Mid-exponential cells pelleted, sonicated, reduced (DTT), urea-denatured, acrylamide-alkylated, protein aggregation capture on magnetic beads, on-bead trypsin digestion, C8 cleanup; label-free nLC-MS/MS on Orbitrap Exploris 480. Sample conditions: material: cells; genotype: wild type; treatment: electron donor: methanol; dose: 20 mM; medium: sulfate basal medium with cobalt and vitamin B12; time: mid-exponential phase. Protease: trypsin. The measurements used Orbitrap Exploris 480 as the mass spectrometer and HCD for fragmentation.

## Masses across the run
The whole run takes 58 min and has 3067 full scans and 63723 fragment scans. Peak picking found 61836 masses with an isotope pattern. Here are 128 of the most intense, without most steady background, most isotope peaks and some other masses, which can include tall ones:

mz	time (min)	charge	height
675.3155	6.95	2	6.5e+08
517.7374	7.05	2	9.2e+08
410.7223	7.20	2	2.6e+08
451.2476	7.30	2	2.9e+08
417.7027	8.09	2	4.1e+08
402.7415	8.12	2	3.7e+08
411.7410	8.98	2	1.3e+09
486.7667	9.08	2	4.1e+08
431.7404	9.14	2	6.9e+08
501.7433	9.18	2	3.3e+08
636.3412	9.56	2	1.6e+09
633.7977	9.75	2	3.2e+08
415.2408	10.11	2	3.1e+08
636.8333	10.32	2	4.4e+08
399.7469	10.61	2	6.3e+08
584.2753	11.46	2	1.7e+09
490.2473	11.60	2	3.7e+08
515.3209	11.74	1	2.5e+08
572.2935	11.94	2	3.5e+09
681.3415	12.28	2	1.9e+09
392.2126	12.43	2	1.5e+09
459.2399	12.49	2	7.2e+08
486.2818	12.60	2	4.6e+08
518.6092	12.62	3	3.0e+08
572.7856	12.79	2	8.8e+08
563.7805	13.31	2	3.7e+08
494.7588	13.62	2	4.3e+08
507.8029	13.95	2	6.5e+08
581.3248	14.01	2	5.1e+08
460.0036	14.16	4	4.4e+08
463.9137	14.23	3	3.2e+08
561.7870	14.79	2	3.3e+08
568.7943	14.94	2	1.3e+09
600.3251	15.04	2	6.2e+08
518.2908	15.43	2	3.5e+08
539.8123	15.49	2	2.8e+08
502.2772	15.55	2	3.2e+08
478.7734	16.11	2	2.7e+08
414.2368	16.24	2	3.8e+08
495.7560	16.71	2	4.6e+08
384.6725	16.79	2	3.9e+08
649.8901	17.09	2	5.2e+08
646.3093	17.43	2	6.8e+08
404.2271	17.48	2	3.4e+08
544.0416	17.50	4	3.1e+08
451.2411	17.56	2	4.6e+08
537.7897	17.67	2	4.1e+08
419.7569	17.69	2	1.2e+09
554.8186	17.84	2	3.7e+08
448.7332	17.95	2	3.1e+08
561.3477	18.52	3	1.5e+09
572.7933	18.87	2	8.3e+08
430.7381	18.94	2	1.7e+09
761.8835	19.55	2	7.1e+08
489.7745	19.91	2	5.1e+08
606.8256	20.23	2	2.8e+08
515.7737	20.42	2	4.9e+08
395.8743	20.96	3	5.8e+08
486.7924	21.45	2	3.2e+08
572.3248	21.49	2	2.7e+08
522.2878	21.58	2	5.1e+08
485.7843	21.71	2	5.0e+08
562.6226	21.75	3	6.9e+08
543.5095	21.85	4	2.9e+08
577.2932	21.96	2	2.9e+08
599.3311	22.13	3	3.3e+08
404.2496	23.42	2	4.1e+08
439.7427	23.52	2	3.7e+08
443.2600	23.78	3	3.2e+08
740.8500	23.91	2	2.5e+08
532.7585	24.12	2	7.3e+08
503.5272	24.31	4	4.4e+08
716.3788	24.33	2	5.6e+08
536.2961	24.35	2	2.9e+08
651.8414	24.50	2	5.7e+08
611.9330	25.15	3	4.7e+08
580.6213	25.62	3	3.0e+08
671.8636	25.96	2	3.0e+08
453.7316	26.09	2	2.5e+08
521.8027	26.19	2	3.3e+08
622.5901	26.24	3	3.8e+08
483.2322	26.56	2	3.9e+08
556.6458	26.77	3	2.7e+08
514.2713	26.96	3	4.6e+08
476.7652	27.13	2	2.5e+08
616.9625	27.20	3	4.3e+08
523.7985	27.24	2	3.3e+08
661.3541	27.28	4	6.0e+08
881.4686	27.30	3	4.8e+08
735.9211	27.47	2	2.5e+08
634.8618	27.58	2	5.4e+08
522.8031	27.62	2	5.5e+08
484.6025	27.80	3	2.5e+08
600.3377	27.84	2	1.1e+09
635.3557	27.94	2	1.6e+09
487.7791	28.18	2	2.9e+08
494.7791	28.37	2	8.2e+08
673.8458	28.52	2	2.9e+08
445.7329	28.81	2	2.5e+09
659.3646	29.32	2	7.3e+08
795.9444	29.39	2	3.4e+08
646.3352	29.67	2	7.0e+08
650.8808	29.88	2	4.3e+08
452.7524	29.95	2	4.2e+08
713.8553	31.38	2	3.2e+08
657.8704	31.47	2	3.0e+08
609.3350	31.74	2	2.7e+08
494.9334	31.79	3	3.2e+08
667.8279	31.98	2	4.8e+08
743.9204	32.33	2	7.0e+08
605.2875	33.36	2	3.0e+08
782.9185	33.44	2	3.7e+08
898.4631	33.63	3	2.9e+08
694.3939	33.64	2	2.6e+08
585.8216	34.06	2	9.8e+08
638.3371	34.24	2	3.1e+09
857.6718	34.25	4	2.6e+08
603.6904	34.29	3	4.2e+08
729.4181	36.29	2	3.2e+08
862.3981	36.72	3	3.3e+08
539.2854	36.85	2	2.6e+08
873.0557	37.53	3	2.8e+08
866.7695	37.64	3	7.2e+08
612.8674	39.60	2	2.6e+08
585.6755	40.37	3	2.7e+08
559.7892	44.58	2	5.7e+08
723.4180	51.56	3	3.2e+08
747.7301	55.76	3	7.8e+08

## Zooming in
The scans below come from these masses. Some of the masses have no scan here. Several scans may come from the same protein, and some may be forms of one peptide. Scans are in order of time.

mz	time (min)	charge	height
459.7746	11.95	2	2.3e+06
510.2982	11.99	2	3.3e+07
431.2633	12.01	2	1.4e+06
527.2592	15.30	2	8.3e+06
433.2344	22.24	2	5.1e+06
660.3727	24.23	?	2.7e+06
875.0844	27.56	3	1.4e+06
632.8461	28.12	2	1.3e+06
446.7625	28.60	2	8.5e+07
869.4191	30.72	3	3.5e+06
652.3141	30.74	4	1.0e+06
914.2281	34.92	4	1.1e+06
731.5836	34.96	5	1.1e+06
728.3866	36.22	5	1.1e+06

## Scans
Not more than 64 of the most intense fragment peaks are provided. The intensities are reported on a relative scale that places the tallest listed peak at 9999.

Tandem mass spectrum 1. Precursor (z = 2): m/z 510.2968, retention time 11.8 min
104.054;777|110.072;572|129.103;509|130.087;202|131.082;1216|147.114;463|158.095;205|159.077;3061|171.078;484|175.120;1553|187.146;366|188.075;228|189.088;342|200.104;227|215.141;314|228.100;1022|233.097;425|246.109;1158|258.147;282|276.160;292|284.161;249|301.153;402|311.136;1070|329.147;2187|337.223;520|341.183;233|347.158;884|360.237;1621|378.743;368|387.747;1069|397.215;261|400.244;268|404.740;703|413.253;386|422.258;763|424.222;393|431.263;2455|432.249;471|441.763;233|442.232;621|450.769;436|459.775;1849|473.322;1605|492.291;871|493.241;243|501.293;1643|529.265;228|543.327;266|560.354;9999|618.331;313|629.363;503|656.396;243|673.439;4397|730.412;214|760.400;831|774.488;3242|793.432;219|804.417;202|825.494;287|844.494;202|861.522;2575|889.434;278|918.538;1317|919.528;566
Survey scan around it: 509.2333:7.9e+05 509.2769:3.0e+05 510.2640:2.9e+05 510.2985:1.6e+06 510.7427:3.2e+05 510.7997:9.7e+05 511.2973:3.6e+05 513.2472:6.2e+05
Proposed peptide: TGSTISLGKR (near certain, 99%)
Fragment matches:
104.054;777 ?|110.072;572 ?|129.103;509 ?|130.087;202 ?|131.082;1216 a2|147.114;463 ?|158.095;205 y1-NH3|159.077;3061 b2|171.078;484 int. ST-H2O|175.120;1553 y1|187.146;366 int. TI-CO|188.075;228 ?|189.088;342 int. ST|200.104;227 ?|215.141;314 int. TI|228.100;1022 b3-H2O|233.097;425 ?|246.109;1158 b3|258.147;282 int. SLG|276.160;292 ?|284.161;249 ?|301.153;402 ?|311.136;1070 ?|329.147;2187 b4-H2O|337.223;520 y6 2+|341.183;233 ?|347.158;884 b4|360.237;1621 y3|378.743;368 y7-H2O 2+|387.747;1069 y7 2+|397.215;261 ?|400.244;268 ?|404.740;703 ?|413.253;386 ?|422.258;763 y8-H2O 2+|424.222;393 ?|431.263;2455 y8 2+|432.249;471 ?|441.763;233 ?|442.232;621 b5-H2O|450.769;436 y9-H2O 2+|459.775;1849 y9 2+|473.322;1605 y4|492.291;871 ?|493.241;243 ?|501.293;1643 p-H2O 2+|529.265;228 b6-H2O|543.327;266 y5-NH3|560.354;9999 y5|618.331;313 ?|629.363;503 ?|656.396;243 ?|673.439;4397 y6|730.412;214 ?|760.400;831 ?|774.488;3242 y7|793.432;219 ?|804.417;202 ?|825.494;287 ?|844.494;202 y8-NH3|861.522;2575 y8|889.434;278 ?|918.538;1317 y9|919.528;566 ?

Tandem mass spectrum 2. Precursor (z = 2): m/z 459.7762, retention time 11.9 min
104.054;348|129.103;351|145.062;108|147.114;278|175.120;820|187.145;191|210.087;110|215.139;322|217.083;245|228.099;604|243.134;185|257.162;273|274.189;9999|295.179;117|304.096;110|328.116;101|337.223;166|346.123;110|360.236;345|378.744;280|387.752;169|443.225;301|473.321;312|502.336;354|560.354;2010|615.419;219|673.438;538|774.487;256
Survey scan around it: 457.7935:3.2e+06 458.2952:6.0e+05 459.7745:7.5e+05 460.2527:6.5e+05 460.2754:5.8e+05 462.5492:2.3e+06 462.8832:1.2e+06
Compared with scan 1, the neutral mass is about 101.04 Da lighter. Shared peaks include scan 1's y1, y3, y4, y5, y6, y6 2+, y7 and y7 2+.
Proposed peptide: GSTISLGKR (near certain, 99%)
Fragment matches:
104.054;348 ?|129.103;351 ?|145.062;108 b2|147.114;278 ?|175.120;820 y1|187.145;191 ?|210.087;110 ?|215.139;322 ?|217.083;245 ?|228.099;604 b3-H2O|243.134;185 ?|257.162;273 ?|274.189;9999 ?|295.179;117 ?|304.096;110 ?|328.116;101 ?|337.223;166 y6 2+|346.123;110 ?|360.236;345 y3|378.744;280 y7-H2O 2+|387.752;169 y7 2+|443.225;301 ?|473.321;312 y4|502.336;354 ?|560.354;2010 y5|615.419;219 ?|673.438;538 y6|774.487;256 y7

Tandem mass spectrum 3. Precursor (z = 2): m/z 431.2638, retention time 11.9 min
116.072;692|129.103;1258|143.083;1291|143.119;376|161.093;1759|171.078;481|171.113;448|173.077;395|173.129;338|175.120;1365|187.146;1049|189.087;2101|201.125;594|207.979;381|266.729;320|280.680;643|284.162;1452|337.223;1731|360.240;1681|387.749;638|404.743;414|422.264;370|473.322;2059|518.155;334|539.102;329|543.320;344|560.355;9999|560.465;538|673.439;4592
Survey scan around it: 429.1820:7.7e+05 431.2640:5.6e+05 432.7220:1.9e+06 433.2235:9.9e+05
Relative to scan 2, the neutral mass is about 57.02 Da lighter. Shared peaks include that scan's y1, y3, y4, y5, y6, y6 2+ and y7 2+.
Proposed peptide: STISLGKR (near certain, 99%)
Fragment matches:
116.072;692 ?|129.103;1258 ?|143.083;1291 ?|143.119;376 int. LG-CO|161.093;1759 a2|171.078;481 b2-H2O|171.113;448 int. LG|173.077;395 ?|173.129;338 int. IS-CO|175.120;1365 y1|187.146;1049 ?|189.087;2101 b2|201.125;594 int. IS|207.979;381 ?|266.729;320 ?|280.680;643 y5 2+|284.162;1452 b3-H2O|337.223;1731 y6 2+|360.240;1681 y3|387.749;638 y7 2+|404.743;414 ?|422.264;370 ?|473.322;2059 y4|518.155;334 ?|539.102;329 ?|543.320;344 ?|560.355;9999 y5|560.465;538 ?|673.439;4592 y6

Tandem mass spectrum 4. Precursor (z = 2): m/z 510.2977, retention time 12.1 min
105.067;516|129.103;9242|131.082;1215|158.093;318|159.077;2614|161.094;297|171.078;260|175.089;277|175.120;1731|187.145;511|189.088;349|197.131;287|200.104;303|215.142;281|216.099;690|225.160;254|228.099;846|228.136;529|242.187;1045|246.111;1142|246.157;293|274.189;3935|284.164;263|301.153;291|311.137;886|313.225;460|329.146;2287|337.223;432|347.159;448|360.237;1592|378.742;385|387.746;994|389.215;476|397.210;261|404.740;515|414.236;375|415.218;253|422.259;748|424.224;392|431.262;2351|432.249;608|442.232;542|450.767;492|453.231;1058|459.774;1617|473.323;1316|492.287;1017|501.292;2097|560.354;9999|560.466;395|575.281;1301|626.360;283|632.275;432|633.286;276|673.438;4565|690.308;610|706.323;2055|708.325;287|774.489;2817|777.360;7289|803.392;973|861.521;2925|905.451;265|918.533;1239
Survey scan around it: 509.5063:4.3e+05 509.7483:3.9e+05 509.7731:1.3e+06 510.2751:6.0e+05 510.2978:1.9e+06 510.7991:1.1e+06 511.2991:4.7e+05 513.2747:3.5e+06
The same precursor as scan 1 and at about the same time. The peaks in common include that scan's y6, y6 2+, y7, y7 2+, y8, y8 2+, y9 and y9 2+.
Proposed peptide: TGSTISLGKR (near certain, 99%)
Fragment matches:
105.067;516 ?|129.103;9242 ?|131.082;1215 a2|158.093;318 y1-NH3|159.077;2614 b2|161.094;297 int. ST-CO|171.078;260 int. ST-H2O|175.089;277 ?|175.120;1731 y1|187.145;511 ?|189.088;349 int. ST|197.131;287 ?|200.104;303 ?|215.142;281 ?|216.099;690 ?|225.160;254 ?|228.099;846 b3-H2O|228.136;529 ?|242.187;1045 ?|246.111;1142 b3|246.157;293 ?|274.189;3935 ?|284.164;263 ?|301.153;291 ?|311.137;886 ?|313.225;460 ?|329.146;2287 b4-H2O|337.223;432 y6 2+|347.159;448 b4|360.237;1592 y3|378.742;385 y7-H2O 2+|387.746;994 y7 2+|389.215;476 ?|397.210;261 ?|404.740;515 ?|414.236;375 b9-H2O 2+|415.218;253 ?|422.259;748 y8-H2O 2+|424.224;392 ?|431.262;2351 y8 2+|432.249;608 ?|442.232;542 b5-H2O|450.767;492 y9-H2O 2+|453.231;1058 ?|459.774;1617 y9 2+|473.323;1316 y4|492.287;1017 ?|501.292;2097 p-H2O 2+|560.354;9999 y5|560.466;395 ?|575.281;1301 ?|626.360;283 ?|632.275;432 ?|633.286;276 ?|673.438;4565 y6|690.308;610 ?|706.323;2055 ?|708.325;287 ?|774.489;2817 y7|777.360;7289 ?|803.392;973 ?|861.521;2925 y8|905.451;265 ?|918.533;1239 y9

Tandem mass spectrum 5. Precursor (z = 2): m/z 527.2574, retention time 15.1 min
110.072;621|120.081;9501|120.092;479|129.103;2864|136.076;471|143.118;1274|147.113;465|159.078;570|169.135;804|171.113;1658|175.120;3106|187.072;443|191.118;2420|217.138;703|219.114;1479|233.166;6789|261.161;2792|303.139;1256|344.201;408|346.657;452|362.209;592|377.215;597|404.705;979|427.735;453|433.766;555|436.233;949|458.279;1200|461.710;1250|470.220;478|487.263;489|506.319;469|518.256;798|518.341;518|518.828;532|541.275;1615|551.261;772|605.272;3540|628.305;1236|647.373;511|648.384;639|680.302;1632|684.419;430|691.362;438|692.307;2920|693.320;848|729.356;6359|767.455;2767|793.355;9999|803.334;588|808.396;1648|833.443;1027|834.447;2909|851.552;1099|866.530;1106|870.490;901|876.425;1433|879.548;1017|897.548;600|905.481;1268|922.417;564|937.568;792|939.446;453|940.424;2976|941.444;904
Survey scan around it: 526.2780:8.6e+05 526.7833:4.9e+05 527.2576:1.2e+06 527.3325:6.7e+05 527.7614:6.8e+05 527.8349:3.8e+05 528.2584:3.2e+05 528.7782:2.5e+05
Proposed peptide: IFTSPM[+15.9949]GER (near certain, 99%)
Fragment matches:
110.072;621 ?|120.081;9501 immonium F|120.092;479 ?|129.103;2864 ?|136.076;471 ?|143.118;1274 ?|147.113;465 ?|159.078;570 int. GE-CO|169.135;804 ?|171.113;1658 ?|175.120;3106 y1|187.072;443 int. GE|191.118;2420 ?|217.138;703 ?|219.114;1479 ?|233.166;6789 a2|261.161;2792 b2|303.139;1256 y5 2+|344.201;408 b3-H2O|346.657;452 y6 2+|362.209;592 b3|377.215;597 ?|404.705;979 ?|427.735;453 ?|433.766;555 ?|436.233;949 ?|458.279;1200 ?|461.710;1250 y8-H2O 2+|470.220;478 ?|487.263;489 ?|506.319;469 ?|518.256;798 p-H2O 2+|518.341;518 ?|518.828;532 ?|541.275;1615 y5-CH4SO|551.261;772 ?|605.272;3540 y5|628.305;1236 y6-CH4SO|647.373;511 ?|648.384;639 ?|680.302;1632 ?|684.419;430 ?|691.362;438 ?|692.307;2920 y6|693.320;848 ?|729.356;6359 y7-CH4SO|767.455;2767 ?|793.355;9999 y7|803.334;588 ?|808.396;1648 ?|833.443;1027 ?|834.447;2909 ?|851.552;1099 ?|866.530;1106 ?|870.490;901 ?|876.425;1433 y8-CH4SO|879.548;1017 ?|897.548;600 ?|905.481;1268 ?|922.417;564 y8-H2O|937.568;792 ?|939.446;453 ?|940.424;2976 y8|941.444;904 ?

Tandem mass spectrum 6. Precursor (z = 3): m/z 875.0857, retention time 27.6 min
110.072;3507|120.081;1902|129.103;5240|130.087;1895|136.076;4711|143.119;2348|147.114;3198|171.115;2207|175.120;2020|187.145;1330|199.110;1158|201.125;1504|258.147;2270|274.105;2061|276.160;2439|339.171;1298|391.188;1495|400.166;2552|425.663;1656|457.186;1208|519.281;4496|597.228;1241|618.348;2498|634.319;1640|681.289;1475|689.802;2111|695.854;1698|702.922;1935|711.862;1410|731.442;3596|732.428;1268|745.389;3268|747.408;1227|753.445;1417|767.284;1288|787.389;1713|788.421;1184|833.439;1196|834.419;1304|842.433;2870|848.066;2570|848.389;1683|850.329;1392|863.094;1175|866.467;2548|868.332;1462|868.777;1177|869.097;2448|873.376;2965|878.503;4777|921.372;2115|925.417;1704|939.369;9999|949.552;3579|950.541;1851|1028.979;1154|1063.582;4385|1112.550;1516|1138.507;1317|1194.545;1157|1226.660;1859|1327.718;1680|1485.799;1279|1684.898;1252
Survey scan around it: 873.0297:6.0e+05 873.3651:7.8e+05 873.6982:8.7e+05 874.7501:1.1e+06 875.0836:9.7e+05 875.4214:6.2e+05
Proposed peptide: DFHGYM[+15.9949]TAPTGTTYNAFLVKDEK at M+1 (near certain, 99%)
Fragment matches:
110.072;3507 immonium H|120.081;1902 immonium F|129.103;5240 y1-H2O|130.087;1895 y1-NH3|136.076;4711 immonium Y|143.119;2348 ?|147.114;3198 y1|171.115;2207 int. PT-CO|175.120;2020 ?|187.145;1330 ?|199.110;1158 int. PT|201.125;1504 ?|258.147;2270 y2-H2O|274.105;2061 ?|276.160;2439 y2|339.171;1298 ?|391.188;1495 y3|400.166;2552 b3|425.663;1656 b7-H2O 2+|457.186;1208 b4|519.281;4496 y4|597.228;1241 ?|618.348;2498 y5|634.319;1640 ?|681.289;1475 ?|689.802;2111 b13-H2O 2+|695.854;1698 ?|702.922;1935 ?|711.862;1410 ?|731.442;3596 y6|732.428;1268 ?|745.389;3268 ?|747.408;1227 ?|753.445;1417 ?|767.284;1288 b6|787.389;1713 y21 3+|788.421;1184 ?|833.439;1196 y15-H2O 2+|834.419;1304 ?|842.433;2870 y15 2+|848.066;2570 ?|848.389;1683 ?|850.329;1392 b7-H2O|863.094;1175 ?|866.467;2548 ?|868.332;1462 b7|868.777;1177 ?|869.097;2448 ?|873.376;2965 ?|878.503;4777 y7|921.372;2115 b8-H2O|925.417;1704 ?|939.369;9999 b8|949.552;3579 y8|950.541;1851 ?|1028.979;1154 ?|1063.582;4385 y9|1112.550;1516 ?|1138.507;1317 ?|1194.545;1157 ?|1226.660;1859 y10|1327.718;1680 y11|1485.799;1279 ?|1684.898;1252 ?

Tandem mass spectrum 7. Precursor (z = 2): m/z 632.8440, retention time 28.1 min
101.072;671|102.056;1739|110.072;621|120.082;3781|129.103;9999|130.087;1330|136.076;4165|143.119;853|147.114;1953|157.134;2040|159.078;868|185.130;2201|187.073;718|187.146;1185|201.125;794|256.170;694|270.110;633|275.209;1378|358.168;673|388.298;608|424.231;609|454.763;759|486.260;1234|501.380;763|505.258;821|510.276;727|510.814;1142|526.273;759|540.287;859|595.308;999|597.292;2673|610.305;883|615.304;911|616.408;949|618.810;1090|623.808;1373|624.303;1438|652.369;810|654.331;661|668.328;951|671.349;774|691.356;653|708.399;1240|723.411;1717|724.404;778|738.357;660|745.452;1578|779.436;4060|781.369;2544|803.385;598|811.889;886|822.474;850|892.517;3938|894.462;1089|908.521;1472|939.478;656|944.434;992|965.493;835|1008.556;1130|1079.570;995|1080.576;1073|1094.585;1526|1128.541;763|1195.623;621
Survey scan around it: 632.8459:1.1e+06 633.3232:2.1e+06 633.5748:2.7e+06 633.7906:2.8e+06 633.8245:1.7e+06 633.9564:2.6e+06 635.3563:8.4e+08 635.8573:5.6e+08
Proposed peptide: DEKIALFDSVK (near certain, 99%)
Fragment matches:
101.072;671 ?|102.056;1739 immonium E|110.072;621 ?|120.082;3781 immonium F|129.103;9999 y1-H2O|130.087;1330 y1-NH3|136.076;4165 ?|143.119;853 ?|147.114;1953 y1|157.134;2040 ?|159.078;868 ?|185.130;2201 ?|187.073;718 ?|187.146;1185 ?|201.125;794 ?|256.170;694 ?|270.110;633 ?|275.209;1378 ?|358.168;673 ?|388.298;608 ?|424.231;609 ?|454.763;759 ?|486.260;1234 b4|501.380;763 ?|505.258;821 ?|510.276;727 ?|510.814;1142 y9 2+|526.273;759 ?|540.287;859 ?|595.308;999 y5|597.292;2673 ?|610.305;883 ?|615.304;911 ?|616.408;949 ?|618.810;1090 ?|623.808;1373 ?|624.303;1438 ?|652.369;810 b6-H2O|654.331;661 ?|668.328;951 ?|671.349;774 ?|691.356;653 ?|708.399;1240 y6|723.411;1717 ?|724.404;778 ?|738.357;660 ?|745.452;1578 ?|779.436;4060 y7|781.369;2544 ?|803.385;598 ?|811.889;886 ?|822.474;850 ?|892.517;3938 y8|894.462;1089 ?|908.521;1472 ?|939.478;656 ?|944.434;992 ?|965.493;835 ?|1008.556;1130 ?|1079.570;995 ?|1080.576;1073 ?|1094.585;1526 ?|1128.541;763 ?|1195.623;621 ?

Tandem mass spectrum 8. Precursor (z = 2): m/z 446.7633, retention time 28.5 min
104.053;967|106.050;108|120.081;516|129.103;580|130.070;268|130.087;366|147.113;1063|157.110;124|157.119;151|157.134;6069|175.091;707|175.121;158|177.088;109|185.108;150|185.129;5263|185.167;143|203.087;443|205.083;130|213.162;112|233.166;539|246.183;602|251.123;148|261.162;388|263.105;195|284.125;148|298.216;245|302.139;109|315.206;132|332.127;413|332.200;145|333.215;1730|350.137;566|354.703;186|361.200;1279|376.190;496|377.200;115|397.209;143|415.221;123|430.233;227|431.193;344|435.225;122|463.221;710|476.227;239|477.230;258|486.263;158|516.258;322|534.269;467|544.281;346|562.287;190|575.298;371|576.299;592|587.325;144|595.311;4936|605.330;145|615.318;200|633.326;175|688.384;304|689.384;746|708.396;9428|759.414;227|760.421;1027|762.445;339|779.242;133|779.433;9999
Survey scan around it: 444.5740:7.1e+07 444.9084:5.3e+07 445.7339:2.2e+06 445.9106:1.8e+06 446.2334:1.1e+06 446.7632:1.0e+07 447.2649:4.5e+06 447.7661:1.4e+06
Relative to scan 7, the neutral mass is about 372.16 Da lighter. Recurring here: scan 7's y1, y5, y6 and y7.
Proposed peptide: IALFDSVK (near certain, 98%)
Fragment matches:
104.053;967 ?|106.050;108 ?|120.081;516 immonium F|129.103;580 y1-H2O|130.070;268 ?|130.087;366 y1-NH3|147.113;1063 y1|157.110;124 ?|157.119;151 ?|157.134;6069 a2|175.091;707 ?|175.121;158 ?|177.088;109 ?|185.108;150 ?|185.129;5263 b2|185.167;143 ?|203.087;443 ?|205.083;130 ?|213.162;112 ?|233.166;539 int. LF-CO|246.183;602 y2|251.123;148 ?|261.162;388 int. LF|263.105;195 int. FD|284.125;148 int. DSV-H2O|298.216;245 b3|302.139;109 int. DSV|315.206;132 y3-H2O|332.127;413 int. FDS-H2O|332.200;145 int. ALF|333.215;1730 y3|350.137;566 int. FDS|354.703;186 y6 2+|361.200;1279 ?|376.190;496 int. LFD|377.200;115 ?|397.209;143 ?|415.221;123 ?|430.233;227 y4-H2O|431.193;344 ?|435.225;122 ?|463.221;710 int. LFDS|476.227;239 ?|477.230;258 ?|486.263;158 ?|516.258;322 ?|534.269;467 ?|544.281;346 ?|562.287;190 ?|575.298;371 ?|576.299;592 ?|587.325;144 ?|595.311;4936 y5|605.330;145 ?|615.318;200 ?|633.326;175 ?|688.384;304 ?|689.384;746 ?|708.396;9428 y6|759.414;227 ?|760.421;1027 ?|762.445;339 ?|779.242;133 ?|779.433;9999 y7
Another precursor seems to contribute: MAIVDWR [z=2] - y1 175.12 | b2 203.09 | y2 361.20 | y3 476.23 | y4 575.30 | y5 688.38 | y6 759.41

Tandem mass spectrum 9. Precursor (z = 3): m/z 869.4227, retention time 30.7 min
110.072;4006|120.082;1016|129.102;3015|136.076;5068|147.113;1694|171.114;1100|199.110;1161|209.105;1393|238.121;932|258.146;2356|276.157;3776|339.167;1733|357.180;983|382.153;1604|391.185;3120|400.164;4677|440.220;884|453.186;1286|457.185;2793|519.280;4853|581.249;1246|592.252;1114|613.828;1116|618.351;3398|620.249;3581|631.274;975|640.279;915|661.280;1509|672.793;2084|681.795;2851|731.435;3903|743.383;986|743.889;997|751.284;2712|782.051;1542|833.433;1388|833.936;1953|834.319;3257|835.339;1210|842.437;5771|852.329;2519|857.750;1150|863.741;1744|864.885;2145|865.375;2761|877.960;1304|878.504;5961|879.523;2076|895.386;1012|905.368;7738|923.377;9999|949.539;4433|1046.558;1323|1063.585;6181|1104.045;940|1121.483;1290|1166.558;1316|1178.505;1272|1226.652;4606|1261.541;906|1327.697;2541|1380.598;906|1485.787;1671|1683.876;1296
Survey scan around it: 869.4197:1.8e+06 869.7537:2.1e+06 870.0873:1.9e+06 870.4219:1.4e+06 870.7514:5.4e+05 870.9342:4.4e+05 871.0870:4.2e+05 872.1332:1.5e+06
Proposed peptide: DFHGYMTAPTGTTYNAFLVKDEK (near certain, 99%)
Fragment matches:
110.072;4006 immonium H|120.082;1016 immonium F|129.102;3015 y1-H2O|136.076;5068 immonium Y|147.113;1694 y1|171.114;1100 int. PT-CO|199.110;1161 int. PT|209.105;1393 ?|238.121;932 ?|258.146;2356 y2-H2O|276.157;3776 y2|339.167;1733 ?|357.180;983 int. PTGT|382.153;1604 b3-H2O|391.185;3120 y3|400.164;4677 b3|440.220;884 ?|453.186;1286 b8-H2O 2+|457.185;2793 b4|519.280;4853 y4|581.249;1246 ?|592.252;1114 a5|613.828;1116 y10 2+|618.351;3398 y5|620.249;3581 b5|631.274;975 b12-H2O 2+|640.279;915 b12 2+|661.280;1509 ?|672.793;2084 ?|681.795;2851 b13-H2O 2+|731.435;3903 y6|743.383;986 y13 2+|743.889;997 y13 2+ M+1|751.284;2712 b6|782.051;1542 y21 3+|833.433;1388 y15-H2O 2+|833.936;1953 y15-H2O 2+ M+1|834.319;3257 b7-H2O|835.339;1210 ?|842.437;5771 y15 2+|852.329;2519 ?|857.750;1150 ?|863.741;1744 p-NH3 3+|864.885;2145 b16 2+|865.375;2761 ?|877.960;1304 y16 2+|878.504;5961 y7|879.523;2076 ?|895.386;1012 a8|905.368;7738 b8-H2O|923.377;9999 b8|949.539;4433 y8|1046.558;1323 y9-NH3|1063.585;6181 y9|1104.045;940 y20 2+|1121.483;1290 b10|1166.558;1316 ?|1178.505;1272 b11|1226.652;4606 y10|1261.541;906 b12-H2O|1327.697;2541 y11|1380.598;906 b13|1485.787;1671 ?|1683.876;1296 y15

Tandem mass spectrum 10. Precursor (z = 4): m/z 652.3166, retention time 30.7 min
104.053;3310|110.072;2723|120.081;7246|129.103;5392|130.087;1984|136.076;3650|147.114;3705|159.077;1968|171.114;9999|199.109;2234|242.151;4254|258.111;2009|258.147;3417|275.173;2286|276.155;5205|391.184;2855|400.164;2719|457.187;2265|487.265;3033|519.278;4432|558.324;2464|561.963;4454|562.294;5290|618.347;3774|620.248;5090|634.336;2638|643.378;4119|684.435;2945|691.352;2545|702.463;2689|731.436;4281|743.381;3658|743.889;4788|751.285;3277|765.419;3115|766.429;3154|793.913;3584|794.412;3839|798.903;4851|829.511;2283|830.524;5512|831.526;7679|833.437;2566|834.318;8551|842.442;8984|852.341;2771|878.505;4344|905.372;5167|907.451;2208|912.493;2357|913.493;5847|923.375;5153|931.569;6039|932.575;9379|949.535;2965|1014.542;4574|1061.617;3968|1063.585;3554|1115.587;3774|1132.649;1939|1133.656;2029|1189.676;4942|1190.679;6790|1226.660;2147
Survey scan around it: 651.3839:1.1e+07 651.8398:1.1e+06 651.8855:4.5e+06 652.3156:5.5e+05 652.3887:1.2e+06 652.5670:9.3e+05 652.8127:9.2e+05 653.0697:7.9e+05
The same neutral mass as scan 9, at another charge and at about the same time. The peaks in common include that scan's y5, y6, y7, y8, y9, y10, y13 2+ and y15 2+.
Proposed peptide: DFHGYMTAPTGTTYNAFLVKDEK (near certain, 99%)
Fragment matches:
104.053;3310 immonium M|110.072;2723 immonium H|120.081;7246 immonium F|129.103;5392 y1-H2O|130.087;1984 y1-NH3|136.076;3650 immonium Y|147.114;3705 y1|159.077;1968 int. TG|171.114;9999 int. PT-CO|199.109;2234 int. PT|242.151;4254 ?|258.111;2009 ?|258.147;3417 y2-H2O|275.173;2286 ?|276.155;5205 y2|391.184;2855 y3|400.164;2719 b3|457.187;2265 b4|487.265;3033 ?|519.278;4432 y4|558.324;2464 ?|561.963;4454 y15 3+|562.294;5290 y15 3+ M+1|618.347;3774 y5|620.248;5090 b5|634.336;2638 ?|643.378;4119 ?|684.435;2945 ?|691.352;2545 ?|702.463;2689 ?|731.436;4281 y6|743.381;3658 y13 2+|743.889;4788 y13 2+ M+1|751.285;3277 b6|765.419;3115 ?|766.429;3154 ?|793.913;3584 y14 2+|794.412;3839 y14 2+ M+1|798.903;4851 ?|829.511;2283 ?|830.524;5512 ?|831.526;7679 ?|833.437;2566 y15-H2O 2+|834.318;8551 b7-H2O|842.442;8984 y15 2+|852.341;2771 b7|878.505;4344 y7|905.372;5167 b8-H2O|907.451;2208 ?|912.493;2357 ?|913.493;5847 ?|923.375;5153 b8|931.569;6039 ?|932.575;9379 ?|949.535;2965 y8|1014.542;4574 ?|1061.617;3968 ?|1063.585;3554 y9|1115.587;3774 ?|1132.649;1939 ?|1133.656;2029 ?|1189.676;4942 ?|1190.679;6790 ?|1226.660;2147 y10

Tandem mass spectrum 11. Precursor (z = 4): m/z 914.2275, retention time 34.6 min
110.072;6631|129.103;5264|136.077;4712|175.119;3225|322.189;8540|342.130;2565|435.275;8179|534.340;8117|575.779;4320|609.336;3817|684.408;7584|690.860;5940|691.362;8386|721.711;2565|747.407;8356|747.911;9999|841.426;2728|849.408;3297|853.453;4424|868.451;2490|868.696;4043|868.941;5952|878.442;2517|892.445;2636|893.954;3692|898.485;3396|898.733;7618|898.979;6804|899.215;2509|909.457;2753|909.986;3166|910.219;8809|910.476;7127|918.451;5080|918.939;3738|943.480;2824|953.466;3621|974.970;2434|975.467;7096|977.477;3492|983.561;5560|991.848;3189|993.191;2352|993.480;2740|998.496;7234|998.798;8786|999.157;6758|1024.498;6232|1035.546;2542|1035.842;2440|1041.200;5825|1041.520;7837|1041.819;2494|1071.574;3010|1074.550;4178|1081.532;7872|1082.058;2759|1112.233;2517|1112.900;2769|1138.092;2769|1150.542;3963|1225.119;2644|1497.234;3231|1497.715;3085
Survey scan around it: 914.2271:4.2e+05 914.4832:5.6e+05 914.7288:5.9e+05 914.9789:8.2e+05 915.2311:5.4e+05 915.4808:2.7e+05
Proposed peptide: LAHLVKPEDVDYLIVNHVEM[+15.9949]DHSGELPELVAR (very likely, 90%)
Fragment matches:
110.072;6631 immonium H|129.103;5264 ?|136.077;4712 immonium Y|175.119;3225 y1|322.189;8540 b3|342.130;2565 int. PED|435.275;8179 b4|534.340;8117 b5|575.779;4320 ?|609.336;3817 b11 2+|684.408;7584 y6|690.860;5940 b12 2+|691.362;8386 b12 2+ M+1|721.711;2565 ?|747.407;8356 b13 2+|747.911;9999 b13 2+ M+1|841.426;2728 ?|849.408;3297 y15 2+|853.453;4424 ?|868.451;2490 ?|868.696;4043 ?|868.941;5952 ?|878.442;2517 ?|892.445;2636 ?|893.954;3692 ?|898.485;3396 ?|898.733;7618 ?|898.979;6804 ?|899.215;2509 ?|909.457;2753 ?|909.986;3166 p-NH3 4+|910.219;8809 ?|910.476;7127 ?|918.451;5080 ?|918.939;3738 ?|943.480;2824 ?|953.466;3621 ?|974.970;2434 y17 2+|975.467;7096 ?|977.477;3492 ?|983.561;5560 y9|991.848;3189 ?|993.191;2352 ?|993.480;2740 ?|998.496;7234 ?|998.798;8786 ?|999.157;6758 ?|1024.498;6232 y18 2+|1035.546;2542 ?|1035.842;2440 ?|1041.200;5825 ?|1041.520;7837 ?|1041.819;2494 ?|1071.574;3010 ?|1074.550;4178 ?|1081.532;7872 ?|1082.058;2759 ?|1112.233;2517 ?|1112.900;2769 ?|1138.092;2769 ?|1150.542;3963 ?|1225.119;2644 ?|1497.234;3231 ?|1497.715;3085 ?

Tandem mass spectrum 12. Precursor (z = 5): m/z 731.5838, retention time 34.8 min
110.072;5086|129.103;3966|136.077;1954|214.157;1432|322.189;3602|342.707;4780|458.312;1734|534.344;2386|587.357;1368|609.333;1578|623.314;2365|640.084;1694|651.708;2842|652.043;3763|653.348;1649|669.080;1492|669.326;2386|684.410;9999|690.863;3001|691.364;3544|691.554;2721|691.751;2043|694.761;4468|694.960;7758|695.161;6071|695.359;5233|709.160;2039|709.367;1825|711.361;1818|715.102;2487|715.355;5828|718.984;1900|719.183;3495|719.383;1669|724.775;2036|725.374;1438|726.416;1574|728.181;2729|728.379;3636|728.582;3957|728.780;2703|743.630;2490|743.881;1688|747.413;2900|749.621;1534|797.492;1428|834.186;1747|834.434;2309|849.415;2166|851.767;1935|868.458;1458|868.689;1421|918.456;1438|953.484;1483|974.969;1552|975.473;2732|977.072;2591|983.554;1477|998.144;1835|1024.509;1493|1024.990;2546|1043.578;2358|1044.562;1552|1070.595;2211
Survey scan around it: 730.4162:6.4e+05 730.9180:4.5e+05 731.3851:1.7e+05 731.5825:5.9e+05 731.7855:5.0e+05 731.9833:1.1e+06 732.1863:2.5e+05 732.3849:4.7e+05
Same neutral mass as scan 11, at another charge and at about the same time. Recurring here: scan 11's b11 2+, b12 2+, b13 2+, y6, y9, y15 2+, y17 2+ and y18 2+.
Proposed peptide: LAHLVKPEDVDYLIVNHVEM[+15.9949]DHSGELPELVAR (very likely, 90%)
Fragment matches:
110.072;5086 immonium H|129.103;3966 ?|136.077;1954 immonium Y|214.157;1432 ?|322.189;3602 b3|342.707;4780 y6 2+|458.312;1734 y4|534.344;2386 b5|587.357;1368 y5|609.333;1578 b11 2+|623.314;2365 ?|640.084;1694 ?|651.708;2842 ?|652.043;3763 ?|653.348;1649 ?|669.080;1492 ?|669.326;2386 ?|684.410;9999 y6|690.863;3001 b12 2+|691.364;3544 b12 2+ M+1|691.554;2721 ?|691.751;2043 ?|694.761;4468 y30 5+|694.960;7758 y30 5+ M+1|695.161;6071 y30 5+ M+2|695.359;5233 y30 5+ M+3|709.160;2039 ?|709.367;1825 ?|711.361;1818 ?|715.102;2487 ?|715.355;5828 ?|718.984;1900 ?|719.183;3495 ?|719.383;1669 ?|724.775;2036 ?|725.374;1438 ?|726.416;1574 ?|728.181;2729 p-NH3 5+|728.379;3636 p-NH3 5+ M+1|728.582;3957 p-NH3 5+ M+2|728.780;2703 p-NH3 5+ M+3|743.630;2490 ?|743.881;1688 ?|747.413;2900 b13 2+|749.621;1534 ?|797.492;1428 y7|834.186;1747 ?|834.434;2309 ?|849.415;2166 y15 2+|851.767;1935 ?|868.458;1458 ?|868.689;1421 ?|918.456;1438 ?|953.484;1483 ?|974.969;1552 y17 2+|975.473;2732 y17 2+ M+1|977.072;2591 ?|983.554;1477 y9|998.144;1835 y26 3+|1024.509;1493 y18 2+|1024.990;2546 ?|1043.578;2358 ?|1044.562;1552 ?|1070.595;2211 y10

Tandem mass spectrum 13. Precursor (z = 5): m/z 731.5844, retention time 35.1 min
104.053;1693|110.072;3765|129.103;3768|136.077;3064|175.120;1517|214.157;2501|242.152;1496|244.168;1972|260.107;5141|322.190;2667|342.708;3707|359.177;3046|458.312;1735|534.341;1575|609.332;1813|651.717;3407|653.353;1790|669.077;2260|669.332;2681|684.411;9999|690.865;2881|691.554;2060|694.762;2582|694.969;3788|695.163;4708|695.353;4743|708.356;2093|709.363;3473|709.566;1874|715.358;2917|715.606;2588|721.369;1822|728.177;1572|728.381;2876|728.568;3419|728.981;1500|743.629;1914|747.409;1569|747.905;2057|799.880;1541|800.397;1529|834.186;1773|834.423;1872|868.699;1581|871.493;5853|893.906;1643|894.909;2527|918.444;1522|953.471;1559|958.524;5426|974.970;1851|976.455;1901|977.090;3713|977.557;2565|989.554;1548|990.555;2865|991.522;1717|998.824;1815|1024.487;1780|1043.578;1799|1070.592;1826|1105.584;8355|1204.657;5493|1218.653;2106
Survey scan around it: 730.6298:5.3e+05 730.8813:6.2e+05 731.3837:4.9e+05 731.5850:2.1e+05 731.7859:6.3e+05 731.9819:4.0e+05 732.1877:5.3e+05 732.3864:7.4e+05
The same precursor as scan 12 and at about the same time. Recurring here: that scan's b12 2+, b13 2+, y4, y6, y6 2+, y10, y17 2+ and y30 5+.
Proposed peptide: LAHLVKPEDVDYLIVNHVEM[+15.9949]DHSGELPELVAR (very likely, 90%)
Fragment matches:
104.053;1693 immonium M|110.072;3765 immonium H|129.103;3768 ?|136.077;3064 immonium Y|175.120;1517 y1|214.157;2501 ?|242.152;1496 ?|244.168;1972 ?|260.107;5141 ?|322.190;2667 b3|342.708;3707 y6 2+|359.177;3046 ?|458.312;1735 y4|534.341;1575 b5|609.332;1813 b11 2+|651.717;3407 ?|653.353;1790 ?|669.077;2260 ?|669.332;2681 ?|684.411;9999 y6|690.865;2881 b12 2+|691.554;2060 ?|694.762;2582 y30 5+|694.969;3788 ?|695.163;4708 ?|695.353;4743 ?|708.356;2093 ?|709.363;3473 ?|709.566;1874 ?|715.358;2917 ?|715.606;2588 ?|721.369;1822 ?|728.177;1572 p-NH3 5+|728.381;2876 p-NH3 5+ M+1|728.568;3419 ?|728.981;1500 ?|743.629;1914 ?|747.409;1569 b13 2+|747.905;2057 b13 2+ M+1|799.880;1541 y14 2+|800.397;1529 ?|834.186;1773 ?|834.423;1872 ?|868.699;1581 ?|871.493;5853 ?|893.906;1643 ?|894.909;2527 ?|918.444;1522 ?|953.471;1559 ?|958.524;5426 ?|974.970;1851 y17 2+|976.455;1901 ?|977.090;3713 ?|977.557;2565 ?|989.554;1548 ?|990.555;2865 ?|991.522;1717 ?|998.824;1815 ?|1024.487;1780 ?|1043.578;1799 ?|1070.592;1826 y10|1105.584;8355 ?|1204.657;5493 ?|1218.653;2106 ?

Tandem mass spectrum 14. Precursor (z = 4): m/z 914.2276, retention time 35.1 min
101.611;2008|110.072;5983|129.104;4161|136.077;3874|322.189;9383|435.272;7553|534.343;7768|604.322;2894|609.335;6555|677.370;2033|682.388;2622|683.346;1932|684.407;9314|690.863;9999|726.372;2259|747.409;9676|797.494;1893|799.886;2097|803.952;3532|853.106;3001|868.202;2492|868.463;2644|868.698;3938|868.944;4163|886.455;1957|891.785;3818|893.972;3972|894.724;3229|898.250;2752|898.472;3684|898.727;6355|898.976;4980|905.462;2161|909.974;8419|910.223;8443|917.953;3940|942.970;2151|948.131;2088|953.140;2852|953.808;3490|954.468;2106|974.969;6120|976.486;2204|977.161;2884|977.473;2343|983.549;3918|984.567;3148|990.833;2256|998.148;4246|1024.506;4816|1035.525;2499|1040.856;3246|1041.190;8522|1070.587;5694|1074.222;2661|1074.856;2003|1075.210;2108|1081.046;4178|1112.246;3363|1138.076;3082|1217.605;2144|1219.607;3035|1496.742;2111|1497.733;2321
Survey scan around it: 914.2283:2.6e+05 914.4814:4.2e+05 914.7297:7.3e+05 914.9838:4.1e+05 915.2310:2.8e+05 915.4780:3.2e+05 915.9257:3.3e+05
Same precursor as scan 11. Shared peaks include scan 11's b5, b11 2+, b12 2+, b13 2+, y6, y9, y17 2+ and y18 2+.
Proposed peptide: LAHLVKPEDVDYLIVNHVEM[+15.9949]DHSGELPELVAR (near certain, 99%)
Fragment matches:
101.611;2008 ?|110.072;5983 immonium H|129.104;4161 ?|136.077;3874 immonium Y|322.189;9383 b3|435.272;7553 b4|534.343;7768 b5|604.322;2894 y11 2+|609.335;6555 b11 2+|677.370;2033 ?|682.388;2622 ?|683.346;1932 y18 3+|684.407;9314 y6|690.863;9999 b12 2+|726.372;2259 ?|747.409;9676 b13 2+|797.494;1893 y7|799.886;2097 y14 2+|803.952;3532 b14 2+|853.106;3001 ?|868.202;2492 y30 4+|868.463;2644 ?|868.698;3938 ?|868.944;4163 ?|886.455;1957 ?|891.785;3818 ?|893.972;3972 ?|894.724;3229 ?|898.250;2752 ?|898.472;3684 ?|898.727;6355 ?|898.976;4980 ?|905.462;2161 ?|909.974;8419 p-NH3 4+|910.223;8443 p-NH3 4+ M+1|917.953;3940 y16 2+|942.970;2151 y17-CH4SO 2+|948.131;2088 ?|953.140;2852 b25 3+|953.808;3490 ?|954.468;2106 ?|974.969;6120 y17 2+|976.486;2204 ?|977.161;2884 ?|977.473;2343 ?|983.549;3918 y9|984.567;3148 ?|990.833;2256 b26 3+|998.148;4246 y26 3+|1024.506;4816 y18 2+|1035.525;2499 ?|1040.856;3246 y27 3+|1041.190;8522 y27 3+ M+1|1070.587;5694 y10|1074.222;2661 ?|1074.856;2003 ?|1075.210;2108 ?|1081.046;4178 y19 2+|1112.246;3363 ?|1138.076;3082 ?|1217.605;2144 ?|1219.607;3035 ?|1496.742;2111 y26 2+|1497.733;2321 ?

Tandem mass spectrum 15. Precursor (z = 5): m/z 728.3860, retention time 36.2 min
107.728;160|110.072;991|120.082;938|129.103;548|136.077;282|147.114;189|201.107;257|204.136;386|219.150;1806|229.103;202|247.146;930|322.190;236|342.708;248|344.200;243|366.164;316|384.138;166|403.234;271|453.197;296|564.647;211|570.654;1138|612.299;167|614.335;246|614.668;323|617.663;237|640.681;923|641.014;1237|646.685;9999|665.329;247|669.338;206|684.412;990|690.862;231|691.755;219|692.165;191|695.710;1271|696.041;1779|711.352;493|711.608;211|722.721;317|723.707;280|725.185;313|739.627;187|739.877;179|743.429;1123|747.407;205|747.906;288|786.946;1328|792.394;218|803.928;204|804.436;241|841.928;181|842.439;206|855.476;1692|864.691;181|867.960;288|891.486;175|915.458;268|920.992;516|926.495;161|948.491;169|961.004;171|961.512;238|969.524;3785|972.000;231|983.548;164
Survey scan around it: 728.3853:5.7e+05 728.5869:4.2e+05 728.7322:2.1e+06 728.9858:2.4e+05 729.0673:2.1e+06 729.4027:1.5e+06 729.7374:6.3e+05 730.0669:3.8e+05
Compared with scan 11, the neutral mass is about 15.99 Da lighter. The peaks in common include scan 11's b3, b12 2+, b13 2+, y6 and y9.
Proposed peptide: LAHLVKPEDVDYLIVNHVEMDHSGELPELVAR (toss-up, 60%)
Fragment matches:
107.728;160 ?|110.072;991 immonium H|120.082;938 ?|129.103;548 ?|136.077;282 immonium Y|147.114;189 ?|201.107;257 ?|204.136;386 ?|219.150;1806 ?|229.103;202 ?|247.146;930 ?|322.190;236 b3|342.708;248 y6 2+|344.200;243 ?|366.164;316 ?|384.138;166 ?|403.234;271 ?|453.197;296 ?|564.647;211 ?|570.654;1138 ?|612.299;167 ?|614.335;246 ?|614.668;323 ?|617.663;237 ?|640.681;923 ?|641.014;1237 ?|646.685;9999 ?|665.329;247 ?|669.338;206 ?|684.412;990 y6|690.862;231 b12 2+|691.755;219 ?|692.165;191 ?|695.710;1271 ?|696.041;1779 ?|711.352;493 ?|711.608;211 ?|722.721;317 ?|723.707;280 ?|725.185;313 ?|739.627;187 ?|739.877;179 ?|743.429;1123 ?|747.407;205 b13 2+|747.906;288 b13 2+ M+1|786.946;1328 ?|792.394;218 ?|803.928;204 ?|804.436;241 ?|841.928;181 ?|842.439;206 ?|855.476;1692 ?|864.691;181 ?|867.960;288 ?|891.486;175 ?|915.458;268 ?|920.992;516 ?|926.495;161 ?|948.491;169 ?|961.004;171 ?|961.512;238 ?|969.524;3785 ?|972.000;231 ?|983.548;164 y9

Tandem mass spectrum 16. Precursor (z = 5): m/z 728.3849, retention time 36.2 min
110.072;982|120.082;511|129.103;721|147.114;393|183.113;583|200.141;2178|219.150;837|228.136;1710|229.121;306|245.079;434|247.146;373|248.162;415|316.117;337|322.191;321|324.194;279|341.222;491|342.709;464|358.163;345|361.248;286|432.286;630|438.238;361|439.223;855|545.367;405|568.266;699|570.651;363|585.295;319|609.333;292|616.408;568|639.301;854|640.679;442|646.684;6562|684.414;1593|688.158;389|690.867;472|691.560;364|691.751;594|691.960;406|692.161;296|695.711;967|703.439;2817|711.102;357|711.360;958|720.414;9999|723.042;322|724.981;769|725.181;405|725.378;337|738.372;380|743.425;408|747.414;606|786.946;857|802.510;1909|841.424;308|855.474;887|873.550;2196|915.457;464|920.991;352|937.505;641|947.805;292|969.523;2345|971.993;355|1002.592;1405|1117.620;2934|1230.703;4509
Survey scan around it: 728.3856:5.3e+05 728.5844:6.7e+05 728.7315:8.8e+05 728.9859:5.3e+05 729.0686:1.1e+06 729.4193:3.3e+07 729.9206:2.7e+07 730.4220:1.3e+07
Against scan 11, this peptide measures about 15.99 Da lighter. Shared peaks include that scan's b3, b11 2+, b12 2+, b13 2+ and y6. Moved by the same mass, divided by the ion's charge: that scan's y15 2+ to 841.42.
Proposed peptide: LAHLVKPEDVDYLIVNHVEMDHSGELPELVAR (toss-up, 60%)
Fragment matches:
110.072;982 immonium H|120.082;511 ?|129.103;721 ?|147.114;393 ?|183.113;583 ?|200.141;2178 ?|219.150;837 ?|228.136;1710 ?|229.121;306 ?|245.079;434 ?|247.146;373 ?|248.162;415 ?|316.117;337 ?|322.191;321 b3|324.194;279 ?|341.222;491 ?|342.709;464 y6 2+|358.163;345 ?|361.248;286 ?|432.286;630 ?|438.238;361 ?|439.223;855 ?|545.367;405 ?|568.266;699 ?|570.651;363 ?|585.295;319 ?|609.333;292 b11 2+|616.408;568 ?|639.301;854 ?|640.679;442 ?|646.684;6562 ?|684.414;1593 y6|688.158;389 ?|690.867;472 b12 2+|691.560;364 y30 5+|691.751;594 ?|691.960;406 ?|692.161;296 ?|695.711;967 ?|703.439;2817 ?|711.102;357 ?|711.360;958 ?|720.414;9999 ?|723.042;322 ?|724.981;769 p-NH3 5+|725.181;405 p-NH3 5+ M+1|725.378;337 p-NH3 5+ M+2|738.372;380 ?|743.425;408 ?|747.414;606 b13 2+|786.946;857 ?|802.510;1909 ?|841.424;308 y15 2+|855.474;887 ?|873.550;2196 ?|915.457;464 ?|920.991;352 ?|937.505;641 ?|947.805;292 b25 3+|969.523;2345 ?|971.993;355 ?|1002.592;1405 ?|1117.620;2934 ?|1230.703;4509 ?

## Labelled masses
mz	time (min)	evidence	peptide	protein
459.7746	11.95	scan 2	GSTISLGKR	MBL fold metallo-hydrolase (A0A4P6HJ40)
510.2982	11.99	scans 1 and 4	TGSTISLGKR	MBL fold metallo-hydrolase (A0A4P6HJ40)
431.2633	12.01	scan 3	STISLGKR	MBL fold metallo-hydrolase (A0A4P6HJ40)
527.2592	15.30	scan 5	IFTSPM[+15.9949]GER	MBL fold metallo-hydrolase (A0A4P6HJ40)
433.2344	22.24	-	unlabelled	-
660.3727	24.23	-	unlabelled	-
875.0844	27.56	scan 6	DFHGYM[+15.9949]TAPTGTTYNAFLVKDEK at M+1	MBL fold metallo-hydrolase (A0A4P6HJ40)
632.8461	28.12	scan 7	DEKIALFDSVK	MBL fold metallo-hydrolase (A0A4P6HJ40)
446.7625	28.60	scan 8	IALFDSVK	MBL fold metallo-hydrolase (A0A4P6HJ40)
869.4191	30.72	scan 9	DFHGYMTAPTGTTYNAFLVKDEK	MBL fold metallo-hydrolase (A0A4P6HJ40)
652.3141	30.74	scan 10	DFHGYMTAPTGTTYNAFLVKDEK	MBL fold metallo-hydrolase (A0A4P6HJ40)
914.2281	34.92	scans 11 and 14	LAHLVKPEDVDYLIVNHVEM[+15.9949]DHSGELPELVAR	MBL fold metallo-hydrolase (A0A4P6HJ40)
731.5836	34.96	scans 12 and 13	LAHLVKPEDVDYLIVNHVEM[+15.9949]DHSGELPELVAR	MBL fold metallo-hydrolase (A0A4P6HJ40)
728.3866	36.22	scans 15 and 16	LAHLVKPEDVDYLIVNHVEMDHSGELPELVAR (uncertain)	MBL fold metallo-hydrolase (A0A4P6HJ40), if the peptide is right

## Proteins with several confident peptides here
- Scans 1, 2, 3, 4, 5, 6, 7, 8, 9, 10, 11, 12, 13 and 14: 8 peptides of MBL fold metallo-hydrolase (C3Y92_04040, A0A4P6HJ40, Solidesulfovibrio carbinolicus). These scans cover residues 22-52, 63-94, 100-108 and 126-135 of its 402 residues. Scans 15 and 16 may belong here too.